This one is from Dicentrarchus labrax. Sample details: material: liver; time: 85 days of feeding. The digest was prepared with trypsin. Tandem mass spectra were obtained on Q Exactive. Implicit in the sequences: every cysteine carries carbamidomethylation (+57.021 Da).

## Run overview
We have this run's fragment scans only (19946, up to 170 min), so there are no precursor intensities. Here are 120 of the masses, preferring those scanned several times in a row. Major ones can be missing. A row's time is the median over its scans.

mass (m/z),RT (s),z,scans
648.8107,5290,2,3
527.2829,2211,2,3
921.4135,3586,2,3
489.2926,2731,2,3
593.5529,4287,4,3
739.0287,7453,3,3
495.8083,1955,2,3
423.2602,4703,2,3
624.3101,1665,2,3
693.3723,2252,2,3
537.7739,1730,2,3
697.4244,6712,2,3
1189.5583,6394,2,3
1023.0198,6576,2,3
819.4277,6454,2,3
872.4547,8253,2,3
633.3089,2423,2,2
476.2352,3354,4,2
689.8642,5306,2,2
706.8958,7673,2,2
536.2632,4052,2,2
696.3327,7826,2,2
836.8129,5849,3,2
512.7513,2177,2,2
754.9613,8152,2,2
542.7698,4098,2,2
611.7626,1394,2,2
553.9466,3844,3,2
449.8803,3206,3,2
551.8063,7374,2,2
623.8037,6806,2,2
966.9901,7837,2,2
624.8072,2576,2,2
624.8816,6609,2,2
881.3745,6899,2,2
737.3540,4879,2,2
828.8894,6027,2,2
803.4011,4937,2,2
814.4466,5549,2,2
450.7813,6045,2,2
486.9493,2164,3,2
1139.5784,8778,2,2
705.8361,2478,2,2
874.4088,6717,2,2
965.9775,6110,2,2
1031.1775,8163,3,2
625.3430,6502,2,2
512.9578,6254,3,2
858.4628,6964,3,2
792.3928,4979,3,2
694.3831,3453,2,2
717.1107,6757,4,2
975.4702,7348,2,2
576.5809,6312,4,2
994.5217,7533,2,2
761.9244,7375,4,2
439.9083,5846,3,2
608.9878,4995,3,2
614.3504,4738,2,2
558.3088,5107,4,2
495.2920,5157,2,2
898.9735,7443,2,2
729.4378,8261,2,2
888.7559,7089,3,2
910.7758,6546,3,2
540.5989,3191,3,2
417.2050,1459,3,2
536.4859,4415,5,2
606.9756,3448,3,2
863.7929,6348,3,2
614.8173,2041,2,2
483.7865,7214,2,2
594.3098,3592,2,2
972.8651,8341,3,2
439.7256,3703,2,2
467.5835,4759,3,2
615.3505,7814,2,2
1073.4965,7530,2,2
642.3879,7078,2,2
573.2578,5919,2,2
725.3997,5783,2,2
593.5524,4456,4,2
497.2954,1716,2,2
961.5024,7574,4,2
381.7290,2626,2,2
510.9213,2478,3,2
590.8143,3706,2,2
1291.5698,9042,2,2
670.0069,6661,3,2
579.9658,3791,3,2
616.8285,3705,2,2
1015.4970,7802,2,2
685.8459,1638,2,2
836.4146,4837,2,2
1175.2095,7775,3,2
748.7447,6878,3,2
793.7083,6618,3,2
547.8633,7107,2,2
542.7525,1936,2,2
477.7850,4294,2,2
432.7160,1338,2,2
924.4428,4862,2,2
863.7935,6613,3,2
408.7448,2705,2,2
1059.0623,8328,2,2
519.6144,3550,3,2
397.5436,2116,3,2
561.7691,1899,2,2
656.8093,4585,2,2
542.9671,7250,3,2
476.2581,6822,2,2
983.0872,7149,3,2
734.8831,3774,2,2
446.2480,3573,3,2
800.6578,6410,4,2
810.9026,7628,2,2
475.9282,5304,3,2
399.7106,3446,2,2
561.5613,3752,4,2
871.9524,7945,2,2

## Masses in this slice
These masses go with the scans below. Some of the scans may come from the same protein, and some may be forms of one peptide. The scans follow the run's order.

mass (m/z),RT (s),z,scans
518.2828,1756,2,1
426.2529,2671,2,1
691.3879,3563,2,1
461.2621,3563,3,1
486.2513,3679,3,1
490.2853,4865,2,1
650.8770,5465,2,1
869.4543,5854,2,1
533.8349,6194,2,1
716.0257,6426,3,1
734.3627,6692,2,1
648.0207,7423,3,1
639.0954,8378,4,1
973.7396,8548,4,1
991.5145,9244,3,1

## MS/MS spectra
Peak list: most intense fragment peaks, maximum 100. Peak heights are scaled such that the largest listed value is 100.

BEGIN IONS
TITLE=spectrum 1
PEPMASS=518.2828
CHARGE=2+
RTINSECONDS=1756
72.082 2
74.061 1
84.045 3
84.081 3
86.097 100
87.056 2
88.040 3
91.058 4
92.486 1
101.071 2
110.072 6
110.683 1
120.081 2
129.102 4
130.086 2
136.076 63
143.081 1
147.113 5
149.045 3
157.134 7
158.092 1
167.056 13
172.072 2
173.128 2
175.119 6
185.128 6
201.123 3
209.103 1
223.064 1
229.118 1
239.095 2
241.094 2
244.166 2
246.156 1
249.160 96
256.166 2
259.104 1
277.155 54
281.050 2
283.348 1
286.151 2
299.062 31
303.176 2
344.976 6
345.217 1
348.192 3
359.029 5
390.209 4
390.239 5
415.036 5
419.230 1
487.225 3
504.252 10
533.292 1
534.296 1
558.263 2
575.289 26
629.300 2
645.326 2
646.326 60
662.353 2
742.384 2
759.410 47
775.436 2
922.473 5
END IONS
Peak identities:
86.097 Imm-L/I
87.056 Imm-N
136.076 Imm-Y
143.081 internal AA
157.134 internal IA-CO
158.092 y1-NH3
175.119 y1
185.128 internal IA
241.094 internal NSG-H2O
246.156 y2
249.160 a2
256.166 internal IAA
259.104 internal NSG
277.155 b2
286.151 y3-NH3
303.176 y3
348.192 internal YIA
390.209 y4
390.239 b3
419.230 internal YIAA
487.225 y5-NH3
504.252 y5
558.263 y6-NH3
575.289 y6
629.300 y7-NH3
646.326 y7
742.384 y8-NH3
759.410 y8
922.473 y9
Match: IYIAANSGAR
Estimated probability: 99%
Source protein: acetyl-CoA carboxylase (acaca, A0A8C4HG19)

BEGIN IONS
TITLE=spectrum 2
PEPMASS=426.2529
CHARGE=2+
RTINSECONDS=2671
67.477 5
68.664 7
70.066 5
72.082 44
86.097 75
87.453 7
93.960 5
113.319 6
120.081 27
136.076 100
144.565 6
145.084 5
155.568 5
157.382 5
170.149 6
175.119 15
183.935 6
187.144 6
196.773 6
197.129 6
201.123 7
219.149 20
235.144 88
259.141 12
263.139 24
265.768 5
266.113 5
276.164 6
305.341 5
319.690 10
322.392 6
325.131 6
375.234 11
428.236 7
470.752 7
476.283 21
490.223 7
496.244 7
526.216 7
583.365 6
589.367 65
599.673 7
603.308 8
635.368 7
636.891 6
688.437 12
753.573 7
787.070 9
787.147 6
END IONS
Peak identities:
72.082 Imm-V
86.097 Imm-L/I
136.076 Imm-Y
175.119 y1
201.123 internal TV
235.144 a2
259.141 y2-NH3
263.139 b2
276.164 y2
375.234 y3
476.283 y4
589.367 y5
688.437 y6
Match: YVLTVTR
Estimated probability: 99%
Source protein: acetyl-CoA carboxylase (acaca, A0A8C4HG19)

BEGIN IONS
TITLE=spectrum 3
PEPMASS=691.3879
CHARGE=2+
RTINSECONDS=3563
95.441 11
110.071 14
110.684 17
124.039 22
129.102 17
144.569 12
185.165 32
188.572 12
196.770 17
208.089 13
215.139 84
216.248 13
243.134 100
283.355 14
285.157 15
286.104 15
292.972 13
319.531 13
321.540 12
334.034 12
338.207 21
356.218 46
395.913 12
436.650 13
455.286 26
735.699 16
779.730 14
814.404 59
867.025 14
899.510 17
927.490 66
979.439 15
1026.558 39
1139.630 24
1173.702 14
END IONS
Peak identities:
110.071 Imm-H
129.102 y1-H2O
215.139 a2
243.134 b2
338.207 b3-H2O
356.218 b3
455.286 b4
814.404 y7
927.490 y8
1026.558 y9
Match: EIIVISNDITHK
Estimated probability: 90%
Source protein: acetyl-CoA carboxylase (acaca, A0A8C4HG19)

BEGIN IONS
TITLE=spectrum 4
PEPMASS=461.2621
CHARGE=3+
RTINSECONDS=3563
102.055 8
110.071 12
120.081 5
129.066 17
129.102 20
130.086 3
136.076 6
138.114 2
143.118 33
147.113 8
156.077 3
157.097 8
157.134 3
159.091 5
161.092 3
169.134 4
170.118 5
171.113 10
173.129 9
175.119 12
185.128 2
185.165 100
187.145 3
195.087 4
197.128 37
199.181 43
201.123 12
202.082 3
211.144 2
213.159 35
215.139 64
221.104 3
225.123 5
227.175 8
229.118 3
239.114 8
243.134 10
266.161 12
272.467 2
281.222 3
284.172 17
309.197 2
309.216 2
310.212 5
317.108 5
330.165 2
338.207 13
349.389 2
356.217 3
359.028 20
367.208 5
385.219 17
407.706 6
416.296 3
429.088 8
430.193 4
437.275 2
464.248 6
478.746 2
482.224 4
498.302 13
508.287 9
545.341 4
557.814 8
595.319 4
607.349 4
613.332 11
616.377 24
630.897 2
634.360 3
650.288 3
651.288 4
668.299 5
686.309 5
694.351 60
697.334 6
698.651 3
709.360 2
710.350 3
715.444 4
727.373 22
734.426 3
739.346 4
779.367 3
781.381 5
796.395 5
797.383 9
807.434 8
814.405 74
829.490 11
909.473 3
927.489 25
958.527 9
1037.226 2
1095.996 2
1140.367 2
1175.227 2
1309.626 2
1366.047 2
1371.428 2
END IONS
The same neutral mass as scan 3, in a different charge state and at about the same time. Shared peaks include that scan's b2, b3, y7 and y8.
Peak identities:
102.055 a1
110.071 Imm-H
129.102 y1-H2O
130.086 y1-NH3
147.113 y1
215.139 a2
225.123 b2-H2O
243.134 b2
266.161 y2-H2O
284.172 y2
317.108 internal SND
330.165 internal DIT
338.207 b3-H2O
356.217 b3
367.208 y3-H2O
385.219 y3
407.706 y7(2+)
430.193 internal ISND
437.275 b4-H2O
464.248 y8(2+)
498.302 y4
595.319 y5-H2O
613.332 y5
709.360 y6-H2O
710.350 y6-NH3
727.373 y6
796.395 y7-H2O
797.383 y7-NH3
814.405 y7
909.473 y8-H2O
927.489 y8
Match: EIIVISNDITHK
Estimated probability: 99%
Source protein: acetyl-CoA carboxylase (acaca, A0A8C4HG19)

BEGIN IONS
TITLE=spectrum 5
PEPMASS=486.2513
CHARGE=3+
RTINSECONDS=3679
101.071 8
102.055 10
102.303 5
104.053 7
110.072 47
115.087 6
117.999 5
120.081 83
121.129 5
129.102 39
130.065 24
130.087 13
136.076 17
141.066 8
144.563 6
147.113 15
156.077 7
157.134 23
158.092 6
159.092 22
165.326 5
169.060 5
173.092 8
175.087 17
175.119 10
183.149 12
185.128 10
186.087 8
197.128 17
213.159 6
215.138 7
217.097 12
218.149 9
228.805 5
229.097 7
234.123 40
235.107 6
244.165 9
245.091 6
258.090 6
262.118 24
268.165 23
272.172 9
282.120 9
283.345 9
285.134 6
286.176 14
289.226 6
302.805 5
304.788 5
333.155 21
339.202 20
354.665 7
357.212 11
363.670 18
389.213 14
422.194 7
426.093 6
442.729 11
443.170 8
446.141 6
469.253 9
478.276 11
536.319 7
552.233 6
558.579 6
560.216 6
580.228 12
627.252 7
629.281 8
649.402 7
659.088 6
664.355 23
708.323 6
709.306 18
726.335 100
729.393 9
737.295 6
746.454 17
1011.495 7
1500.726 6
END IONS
Peak identities:
110.072 Imm-H
120.081 Imm-F
129.102 y1-H2O
130.087 y1-NH3
147.113 y1
234.123 a2
245.091 b2-NH3
262.118 b2
268.165 internal ALT-H2O
286.176 internal ALT
333.155 b3
357.212 internal ALTA
363.670 y6(2+)
443.170 internal PCAN
469.253 y4
580.228 internal PCANH
629.281 y5
709.306 y6-NH3
726.335 y6
1011.495 y9
Match: NFALTAIPCANHK
Estimated probability: 99%
Source protein: acetyl-CoA carboxylase (acaca, A0A8C4HG19)

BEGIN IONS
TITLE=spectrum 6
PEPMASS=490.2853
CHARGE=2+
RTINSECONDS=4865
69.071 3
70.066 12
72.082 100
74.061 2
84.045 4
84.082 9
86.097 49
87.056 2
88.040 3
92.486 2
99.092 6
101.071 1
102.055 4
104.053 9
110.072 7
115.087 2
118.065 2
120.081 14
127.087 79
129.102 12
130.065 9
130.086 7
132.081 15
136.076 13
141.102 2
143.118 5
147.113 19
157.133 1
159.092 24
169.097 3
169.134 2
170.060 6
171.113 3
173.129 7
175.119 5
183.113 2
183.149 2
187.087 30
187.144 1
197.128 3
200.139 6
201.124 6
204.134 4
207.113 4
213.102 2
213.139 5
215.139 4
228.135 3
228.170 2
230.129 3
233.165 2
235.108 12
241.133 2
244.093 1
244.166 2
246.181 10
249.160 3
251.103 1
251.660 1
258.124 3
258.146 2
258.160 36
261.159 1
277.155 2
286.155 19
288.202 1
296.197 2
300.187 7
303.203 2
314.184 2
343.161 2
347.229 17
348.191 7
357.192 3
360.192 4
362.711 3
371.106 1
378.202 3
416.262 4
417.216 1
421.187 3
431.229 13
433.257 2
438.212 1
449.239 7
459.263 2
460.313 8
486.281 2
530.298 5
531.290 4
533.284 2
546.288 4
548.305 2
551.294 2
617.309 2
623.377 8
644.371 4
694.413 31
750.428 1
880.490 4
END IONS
Peak identities:
72.082 Imm-V
74.061 Imm-T
84.082 Imm-K-NH3
86.097 Imm-L/I
129.102 y1-H2O
130.086 y1-NH3
136.076 Imm-Y
147.113 y1
159.092 Imm-W
173.129 internal TV-CO
183.113 internal TV-H2O
187.144 internal LT-CO
197.128 internal LT-H2O
201.124 internal TV
207.113 internal AY-CO
215.139 internal LT
228.170 y2-H2O
230.129 internal WA-CO
235.108 internal AY
246.181 y2
258.124 internal WA
258.160 a2
286.155 b2
347.229 y3
348.191 internal AYL
357.192 b3
360.192 internal YLT-H2O
378.202 internal YLT
421.187 internal WAY
449.239 internal AYLT
460.313 y4
623.377 y5
694.413 y6
880.490 y7
Match: VWAYLTVK
Estimated probability: 99%
Source protein: Inter-alpha-trypsin inhibitor heavy chain 3b, tandem duplicate 1 (LOC127372346, A0A8P4KPX1)
Likely interfering peptide: LYRPPPVLDALGR (3+), giving y1 175.119, b2 277.155, y4 416.262, b3 433.257, y5 531.290, y6 644.371

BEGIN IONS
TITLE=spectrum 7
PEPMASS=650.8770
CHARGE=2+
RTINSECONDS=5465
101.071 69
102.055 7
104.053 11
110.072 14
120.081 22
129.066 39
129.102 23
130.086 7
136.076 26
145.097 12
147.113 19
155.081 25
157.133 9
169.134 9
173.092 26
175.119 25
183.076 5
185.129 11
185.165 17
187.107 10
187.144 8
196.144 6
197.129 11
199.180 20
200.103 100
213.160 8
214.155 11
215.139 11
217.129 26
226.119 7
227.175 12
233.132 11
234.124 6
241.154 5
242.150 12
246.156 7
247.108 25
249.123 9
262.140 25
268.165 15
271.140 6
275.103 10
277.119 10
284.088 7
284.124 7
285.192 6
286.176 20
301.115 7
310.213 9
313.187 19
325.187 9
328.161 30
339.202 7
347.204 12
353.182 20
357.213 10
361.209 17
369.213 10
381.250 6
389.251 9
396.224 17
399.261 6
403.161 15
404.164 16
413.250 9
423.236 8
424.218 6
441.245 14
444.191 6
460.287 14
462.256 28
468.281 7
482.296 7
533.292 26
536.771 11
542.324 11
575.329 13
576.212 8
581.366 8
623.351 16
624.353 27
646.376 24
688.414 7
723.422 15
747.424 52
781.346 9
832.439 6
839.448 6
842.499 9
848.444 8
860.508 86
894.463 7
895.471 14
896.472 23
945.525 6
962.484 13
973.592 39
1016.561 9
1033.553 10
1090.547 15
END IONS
Peak identities:
101.071 a2
129.066 b2
129.102 y1-H2O
130.086 y1-NH3
147.113 y1
200.103 b3
262.140 y2
268.165 internal TLA-H2O
271.140 internal AAQ
286.176 internal TLA
313.187 internal AQI
328.161 b4
361.209 y3
399.261 internal LTLA
413.250 a5
423.236 b5-H2O
424.218 b5-NH3
441.245 b5
462.256 y4
533.292 y5
542.324 y10-H2O(2+)
646.376 y6
747.424 y7
842.499 y8-H2O
860.508 y8
973.592 y9
Match: GAAQILTLATVDK
Estimated probability: 99%
Source protein: UDP-glucuronosyltransferase (LOC127351803, A0A8P4KL29)

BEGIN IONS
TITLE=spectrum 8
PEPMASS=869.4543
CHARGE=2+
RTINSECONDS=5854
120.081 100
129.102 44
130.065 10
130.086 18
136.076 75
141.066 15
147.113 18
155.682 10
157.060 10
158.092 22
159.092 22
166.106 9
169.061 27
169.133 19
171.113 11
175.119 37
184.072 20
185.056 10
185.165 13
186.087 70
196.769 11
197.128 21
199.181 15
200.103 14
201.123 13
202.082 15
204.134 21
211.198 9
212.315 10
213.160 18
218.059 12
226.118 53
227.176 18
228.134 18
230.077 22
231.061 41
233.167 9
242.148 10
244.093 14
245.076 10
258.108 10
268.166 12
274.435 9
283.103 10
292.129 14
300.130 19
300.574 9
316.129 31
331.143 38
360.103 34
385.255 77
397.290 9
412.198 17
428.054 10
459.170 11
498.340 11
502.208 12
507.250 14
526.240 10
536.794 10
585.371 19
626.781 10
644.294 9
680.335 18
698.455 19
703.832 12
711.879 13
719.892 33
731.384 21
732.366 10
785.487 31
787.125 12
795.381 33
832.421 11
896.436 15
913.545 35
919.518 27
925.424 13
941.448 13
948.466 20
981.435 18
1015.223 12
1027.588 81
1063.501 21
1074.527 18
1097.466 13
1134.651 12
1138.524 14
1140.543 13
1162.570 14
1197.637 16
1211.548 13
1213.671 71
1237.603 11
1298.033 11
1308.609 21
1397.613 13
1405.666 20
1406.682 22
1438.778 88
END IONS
Peak identities:
158.092 a2
159.092 Imm-W
169.061 b2-NH3
175.119 y1
186.087 b2
283.103 b3-NH3
300.130 b3
385.255 y3
412.198 internal PQW
498.340 y4
526.240 internal NPQW
585.371 y5
698.455 y6
719.892 y12(2+)
785.487 y7
913.545 y8
1027.588 y9
1213.671 y10
1438.778 y12
Match: NANPQWNQSLSLPIR
Estimated probability: 99%
Source protein: Dysferlin, limb girdle muscular dystrophy 2B (autosomal recessive) (dysf, A0A8C4H4J8)

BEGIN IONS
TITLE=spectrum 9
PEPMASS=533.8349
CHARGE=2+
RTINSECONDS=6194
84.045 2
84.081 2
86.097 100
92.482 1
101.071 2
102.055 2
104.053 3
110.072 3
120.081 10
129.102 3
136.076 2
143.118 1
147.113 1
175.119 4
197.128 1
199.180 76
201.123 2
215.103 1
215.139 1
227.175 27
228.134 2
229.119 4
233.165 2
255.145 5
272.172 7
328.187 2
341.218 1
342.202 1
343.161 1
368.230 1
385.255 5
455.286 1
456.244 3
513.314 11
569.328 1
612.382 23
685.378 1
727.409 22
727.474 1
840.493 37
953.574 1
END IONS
Peak identities:
84.045 Imm-Q-NH3
86.097 Imm-L/I
101.071 Imm-Q
175.119 y1
199.180 a2
201.123 internal LD-CO
215.103 internal DV
227.175 b2
228.134 internal VQ
229.119 internal LD
255.145 y2-NH3
272.172 y2
328.187 internal LDV
341.218 internal VQL
342.202 internal ILD
343.161 internal DVQ
368.230 y3-NH3
385.255 y3
455.286 b4
456.244 internal LDVQ
513.314 y4
612.382 y5
727.409 y6
840.493 y7
953.574 y8
Match: LILDVQLPR
Estimated probability: 99%
Source protein: Dysferlin, limb girdle muscular dystrophy 2B (autosomal recessive) (dysf, A0A8C4H4J8)

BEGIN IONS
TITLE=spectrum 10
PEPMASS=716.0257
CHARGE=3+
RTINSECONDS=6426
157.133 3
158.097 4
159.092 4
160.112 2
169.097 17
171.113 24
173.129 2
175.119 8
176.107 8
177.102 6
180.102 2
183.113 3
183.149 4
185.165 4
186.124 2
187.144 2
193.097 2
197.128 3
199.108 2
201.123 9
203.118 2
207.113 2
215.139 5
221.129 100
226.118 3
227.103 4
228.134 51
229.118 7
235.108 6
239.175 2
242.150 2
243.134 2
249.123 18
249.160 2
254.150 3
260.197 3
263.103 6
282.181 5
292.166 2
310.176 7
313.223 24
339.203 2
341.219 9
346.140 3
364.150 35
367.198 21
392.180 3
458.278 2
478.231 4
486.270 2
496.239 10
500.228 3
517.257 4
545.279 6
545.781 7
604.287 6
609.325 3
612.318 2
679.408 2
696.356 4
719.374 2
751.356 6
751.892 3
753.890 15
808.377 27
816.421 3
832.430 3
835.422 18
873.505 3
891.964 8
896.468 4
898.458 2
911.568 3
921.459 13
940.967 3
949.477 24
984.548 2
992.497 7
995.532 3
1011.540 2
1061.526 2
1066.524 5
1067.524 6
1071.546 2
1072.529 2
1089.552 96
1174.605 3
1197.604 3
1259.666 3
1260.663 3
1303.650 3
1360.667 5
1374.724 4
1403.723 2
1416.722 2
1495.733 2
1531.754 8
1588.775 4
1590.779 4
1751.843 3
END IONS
Peak identities:
221.129 a2
249.123 b2
292.166 y2-H2O
310.176 y2
346.140 b3-H2O
364.150 b3
367.198 y3
392.180 internal DLY
478.231 y4-H2O
496.239 y4
609.325 y5
696.356 y6
753.890 y13(2+)
835.422 y14(2+)
891.964 y15(2+)
940.967 y16-NH3(2+)
949.477 y16(2+)
1066.524 y9
1067.524 y9 M+1
Match: TFDLYANVRPCISIEGYK
Estimated probability: 99%
Source protein: Isocitrate dehydrogenase [NAD] subunit, mitochondrial (LOC127351028, A0A8P4KI03)
Likely interfering peptide: AVGIPAIGFSPMNR (2+), giving b2 171.113, y1 175.119, b3 228.134, b4 341.219, y4 517.257, y5 604.287, y6 751.356, y7 808.377, y8 921.459, y9 992.497, y10 1089.552

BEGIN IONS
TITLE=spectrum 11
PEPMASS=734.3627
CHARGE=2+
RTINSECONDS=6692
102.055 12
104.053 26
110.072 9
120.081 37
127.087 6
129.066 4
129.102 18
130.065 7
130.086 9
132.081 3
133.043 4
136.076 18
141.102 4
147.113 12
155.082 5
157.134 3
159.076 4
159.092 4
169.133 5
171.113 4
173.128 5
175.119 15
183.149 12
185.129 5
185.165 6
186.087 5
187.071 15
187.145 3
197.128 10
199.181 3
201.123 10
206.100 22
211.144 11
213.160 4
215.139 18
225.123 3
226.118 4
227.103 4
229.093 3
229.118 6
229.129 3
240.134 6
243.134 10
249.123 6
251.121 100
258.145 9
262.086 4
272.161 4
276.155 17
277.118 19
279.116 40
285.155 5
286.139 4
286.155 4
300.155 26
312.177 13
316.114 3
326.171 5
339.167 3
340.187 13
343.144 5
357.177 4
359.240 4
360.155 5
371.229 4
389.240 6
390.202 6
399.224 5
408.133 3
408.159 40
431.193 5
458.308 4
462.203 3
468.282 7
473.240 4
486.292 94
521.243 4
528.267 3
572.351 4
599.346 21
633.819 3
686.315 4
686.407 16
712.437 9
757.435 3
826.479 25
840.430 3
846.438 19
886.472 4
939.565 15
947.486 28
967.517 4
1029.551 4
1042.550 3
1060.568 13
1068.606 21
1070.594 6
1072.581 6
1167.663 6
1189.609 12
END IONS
Peak identities:
102.055 Imm-E
104.053 Imm-M
120.081 Imm-F
129.102 y1-H2O
130.086 y1-NH3
133.043 Imm-C(cam)
147.113 y1
173.128 internal SL-CO
183.149 internal LP-CO
187.145 internal LT-CO
197.128 internal LT-H2O
201.123 internal SL
211.144 internal LP
215.139 internal LT
225.123 internal EL-H2O
243.134 internal EL
249.123 internal FE-CO
251.121 a2
258.145 y2-H2O
262.086 internal TC
276.155 y2
277.118 internal FE
279.116 b2
340.187 internal PLE
371.229 y3-H2O
389.240 y3
390.202 internal FEL
408.159 b3
462.203 internal LTCS
468.282 y4-H2O
486.292 y4
521.243 b4
686.407 y6
846.438 y7
947.486 y8
1042.550 y9-H2O
1060.568 y9
1189.609 y10
Match: MFELTCSLPLEK
Estimated probability: 99%
Source protein: Dysferlin, limb girdle muscular dystrophy 2B (autosomal recessive) (dysf, A0A8C4H4J8)

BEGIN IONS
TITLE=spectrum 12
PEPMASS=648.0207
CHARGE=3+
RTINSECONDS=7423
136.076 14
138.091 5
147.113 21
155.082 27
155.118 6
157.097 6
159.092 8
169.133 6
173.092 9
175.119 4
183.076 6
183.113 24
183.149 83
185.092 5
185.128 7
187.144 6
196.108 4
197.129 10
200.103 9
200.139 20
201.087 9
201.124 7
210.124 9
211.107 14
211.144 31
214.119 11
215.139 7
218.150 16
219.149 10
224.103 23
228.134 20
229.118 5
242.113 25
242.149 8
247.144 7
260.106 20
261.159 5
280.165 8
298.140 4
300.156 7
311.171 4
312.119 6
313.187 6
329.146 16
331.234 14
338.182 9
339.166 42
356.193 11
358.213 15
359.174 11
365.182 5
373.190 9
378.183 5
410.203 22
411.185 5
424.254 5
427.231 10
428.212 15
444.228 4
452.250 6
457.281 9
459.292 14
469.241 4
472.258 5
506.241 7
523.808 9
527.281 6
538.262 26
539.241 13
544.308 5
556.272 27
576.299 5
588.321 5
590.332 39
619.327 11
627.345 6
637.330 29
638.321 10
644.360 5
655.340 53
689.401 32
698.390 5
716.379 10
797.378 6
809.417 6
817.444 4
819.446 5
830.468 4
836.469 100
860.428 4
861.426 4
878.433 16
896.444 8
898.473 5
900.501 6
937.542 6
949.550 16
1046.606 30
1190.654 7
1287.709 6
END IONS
Peak identities:
147.113 y1
155.082 internal PG
157.097 internal SP-CO
169.133 internal VP-CO
173.092 internal AE-CO
183.076 internal AE-H2O
183.149 internal PI-CO
185.092 internal SP
185.128 internal LA
197.129 internal VP
200.103 internal QA
200.139 a2
201.087 internal AE
201.124 y2-NH3
210.124 b2-H2O
211.107 b2-NH3
211.144 internal PI
218.150 y2
219.149 internal FV-CO
224.103 internal PGS-H2O
228.134 b2
229.118 internal EV
242.113 internal PGS
242.149 internal QL
247.144 internal FV
260.106 internal MQ
261.159 internal IF
300.156 internal AEV
313.187 internal QLA
329.146 internal QAE
331.234 y3
338.182 b3-H2O
339.166 b3-NH3
356.193 b3
358.213 internal PIF
359.174 internal VMQ
373.190 internal MQL
378.183 internal FVM
410.203 b4-NH3
427.231 b4
428.212 internal VQAE
444.228 internal MQLA
452.250 internal PGSPI
457.281 internal PIFV
459.292 y4
472.258 internal VMQL
506.241 internal FVMQ
523.808 y9(2+)
538.262 b5-H2O
539.241 b5-NH3
556.272 b5
588.321 internal PIFVM
590.332 y5
627.345 a6
637.330 b6-H2O
644.360 y12(2+)
655.340 b6
689.401 y6
716.379 internal PIFVMQ
809.417 b8
819.446 y7-NH3
836.469 y7
878.433 b9-H2O
896.444 b9
949.550 y8
1046.606 y9
1190.654 y11
1287.709 y12
Match: QVQAEVPGSPIFVMQLAK
Estimated probability: 99%
Source protein: acetyl-CoA carboxylase (acaca, A0A8C4HG19)

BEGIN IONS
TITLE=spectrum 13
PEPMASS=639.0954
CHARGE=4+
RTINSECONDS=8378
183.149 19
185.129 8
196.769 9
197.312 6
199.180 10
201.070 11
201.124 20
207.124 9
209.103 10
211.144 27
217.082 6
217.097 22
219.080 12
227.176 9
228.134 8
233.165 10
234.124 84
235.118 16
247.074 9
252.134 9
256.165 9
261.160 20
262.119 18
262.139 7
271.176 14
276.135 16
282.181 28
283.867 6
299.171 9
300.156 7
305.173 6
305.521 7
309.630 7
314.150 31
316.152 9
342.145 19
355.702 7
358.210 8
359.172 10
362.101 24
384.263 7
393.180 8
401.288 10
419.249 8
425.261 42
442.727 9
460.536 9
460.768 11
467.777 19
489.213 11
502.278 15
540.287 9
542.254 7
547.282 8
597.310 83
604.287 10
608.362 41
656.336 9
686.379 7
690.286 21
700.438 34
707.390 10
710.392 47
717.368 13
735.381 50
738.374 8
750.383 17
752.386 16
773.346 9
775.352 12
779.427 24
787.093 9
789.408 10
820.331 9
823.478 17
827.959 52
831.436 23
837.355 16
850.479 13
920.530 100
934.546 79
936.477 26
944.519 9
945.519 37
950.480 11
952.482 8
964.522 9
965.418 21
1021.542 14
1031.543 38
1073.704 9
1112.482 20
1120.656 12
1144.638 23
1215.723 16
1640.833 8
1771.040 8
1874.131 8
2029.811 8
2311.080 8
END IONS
Peak identities:
271.176 y2-NH3
384.263 y3-NH3
401.288 y3
419.249 y7(2+)
467.777 y8(2+)
604.287 b10-H2O(2+)
608.362 y11(2+)
690.286 b6
700.438 y6
820.331 b7-NH3
837.355 b7
934.546 y8
965.418 b8
1112.482 b9
1215.723 y11
Match: KGSQECFQFILPALPHAIDLLR
Estimated probability: 90%
Source protein: Gephyrin (A0A8C4EKL2)

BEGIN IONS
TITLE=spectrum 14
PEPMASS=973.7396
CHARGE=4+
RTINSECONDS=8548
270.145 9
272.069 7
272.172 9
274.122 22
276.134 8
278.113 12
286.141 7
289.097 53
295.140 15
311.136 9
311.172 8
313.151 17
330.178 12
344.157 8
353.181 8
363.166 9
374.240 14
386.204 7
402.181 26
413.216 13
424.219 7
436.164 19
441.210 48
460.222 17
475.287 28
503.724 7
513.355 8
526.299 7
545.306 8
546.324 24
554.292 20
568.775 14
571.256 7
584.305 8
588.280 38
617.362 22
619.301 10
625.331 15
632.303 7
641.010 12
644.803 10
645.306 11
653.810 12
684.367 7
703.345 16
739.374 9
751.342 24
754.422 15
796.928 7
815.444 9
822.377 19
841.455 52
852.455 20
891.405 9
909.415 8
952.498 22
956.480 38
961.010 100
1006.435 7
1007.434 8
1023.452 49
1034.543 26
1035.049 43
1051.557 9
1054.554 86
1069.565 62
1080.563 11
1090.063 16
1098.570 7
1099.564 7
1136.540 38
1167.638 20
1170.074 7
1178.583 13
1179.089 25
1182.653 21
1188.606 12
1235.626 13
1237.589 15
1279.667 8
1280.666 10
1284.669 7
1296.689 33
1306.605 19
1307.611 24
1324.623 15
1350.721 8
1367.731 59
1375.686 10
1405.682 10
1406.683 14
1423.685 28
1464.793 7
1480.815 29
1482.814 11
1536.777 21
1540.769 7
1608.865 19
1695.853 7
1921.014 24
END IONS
Peak identities:
274.122 internal LC
276.134 internal QF
289.097 internal CQ
295.140 internal PSQ-H2O
313.151 internal PSQ
344.157 internal SQQ
363.166 internal AQY
374.240 y3
386.204 internal ASNI
402.181 internal LCQ
436.164 internal CQF
441.210 internal PSQQ
460.222 b4
475.287 y4
503.724 b9-NH3(2+)
546.324 y5
554.292 internal PSQQI
568.775 b10(2+)
571.256 b5-NH3
588.280 b5
617.362 y6
619.301 b11(2+)
625.331 internal PSQQIA
641.010 y18(3+)
653.810 b12-H2O(2+)
684.367 y13(2+)
703.345 b13-H2O(2+)
751.342 b6
754.422 y7
822.377 b7
841.455 y8
891.405 b8-H2O
909.415 b8
952.498 y18-NH3(2+)
956.480 y9
961.010 y18(2+)
1006.435 b9-NH3
1007.434 b9-NH3 M+1
1023.452 b9
1034.543 y19(2+)
1035.049 y19(2+) M+1
1051.557 y10-H2O
1069.565 y10
1090.063 y20-NH3(2+)
1098.570 y20(2+)
1136.540 b10
1170.074 y21-NH3(2+)
1178.583 y21(2+)
1179.089 y21(2+) M+1
1182.653 y11
1237.589 b11
1279.667 y12-NH3
1280.666 y12-NH3 M+1
1284.669 y23(2+)
1296.689 y12
1306.605 b12-H2O
1307.611 b12-H2O M+1
1324.623 b12
1367.731 y13
1405.682 b13-H2O
1406.683 b13-H2O M+1
1423.685 b13
1480.815 y14
1536.777 b14
1608.865 y15
1921.014 y18
Match: KEMAQYASNITSVLCQFPSQQIANILDSHAATLNK
Estimated probability: 99%
Source protein: acetyl-CoA carboxylase (acaca, A0A8C4HG19)

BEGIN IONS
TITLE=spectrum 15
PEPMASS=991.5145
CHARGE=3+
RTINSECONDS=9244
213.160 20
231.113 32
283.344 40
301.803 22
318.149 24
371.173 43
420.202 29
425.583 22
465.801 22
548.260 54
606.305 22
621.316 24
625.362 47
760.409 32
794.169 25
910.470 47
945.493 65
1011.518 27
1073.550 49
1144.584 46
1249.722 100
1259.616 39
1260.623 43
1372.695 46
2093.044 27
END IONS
Peak identities:
213.160 internal LV
371.173 b3
420.202 y3
548.260 y4
760.409 y6
910.470 b8
945.493 y8
1011.518 b9
1073.550 y9
1144.584 y10
1372.695 y12
Match: CPLPSELLTFTELVLDAQGQLVQMNR
Estimated probability: 90%
Source protein: acetyl-CoA carboxylase (acaca, A0A8C4HG19)

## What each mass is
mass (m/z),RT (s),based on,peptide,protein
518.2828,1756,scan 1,IYIAANSGAR,acaca
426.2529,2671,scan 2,YVLTVTR,acaca
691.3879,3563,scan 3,EIIVISNDITHK,acaca
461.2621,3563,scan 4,EIIVISNDITHK,acaca
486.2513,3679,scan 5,NFALTAIPCANHK,acaca
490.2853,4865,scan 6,VWAYLTVK,"Inter-alpha-trypsin inhibitor heavy chain 3b, tandem duplicate 1 (A0A8P4KPX1)"
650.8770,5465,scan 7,GAAQILTLATVDK,UDP-glucuronosyltransferase (A0A8P4KL29)
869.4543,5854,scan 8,NANPQWNQSLSLPIR,dysf
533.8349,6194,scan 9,LILDVQLPR,dysf
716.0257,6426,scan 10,TFDLYANVRPCISIEGYK,"Isocitrate dehydrogenase [NAD] subunit, mitochondrial (A0A8P4KI03)"
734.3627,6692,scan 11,MFELTCSLPLEK,dysf
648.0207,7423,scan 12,QVQAEVPGSPIFVMQLAK,acaca
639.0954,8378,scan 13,KGSQECFQFILPALPHAIDLLR,Gephyrin (A0A8C4EKL2)
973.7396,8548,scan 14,KEMAQYASNITSVLCQFPSQQIANILDSHAATLNK,acaca
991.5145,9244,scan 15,CPLPSELLTFTELVLDAQGQLVQMNR,acaca

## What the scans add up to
- Scans 1, 2, 3, 4, 5, 12, 14 and 15: 7 peptides of acetyl-CoA carboxylase (acaca, A0A8C4HG19). These scans cover residues 374-391, 719-725, 958-992, 1463-1475, 1707-1732, 1758-1769 and 1796-1805 of its 2429 residues.
- Scans 8, 9 and 11: 3 peptides of Dysferlin, limb girdle muscular dystrophy 2B (autosomal recessive) (dysf, A0A8C4H4J8). These scans cover residues 457-471, 1413-1421 and 1684-1695 of its 2138 residues.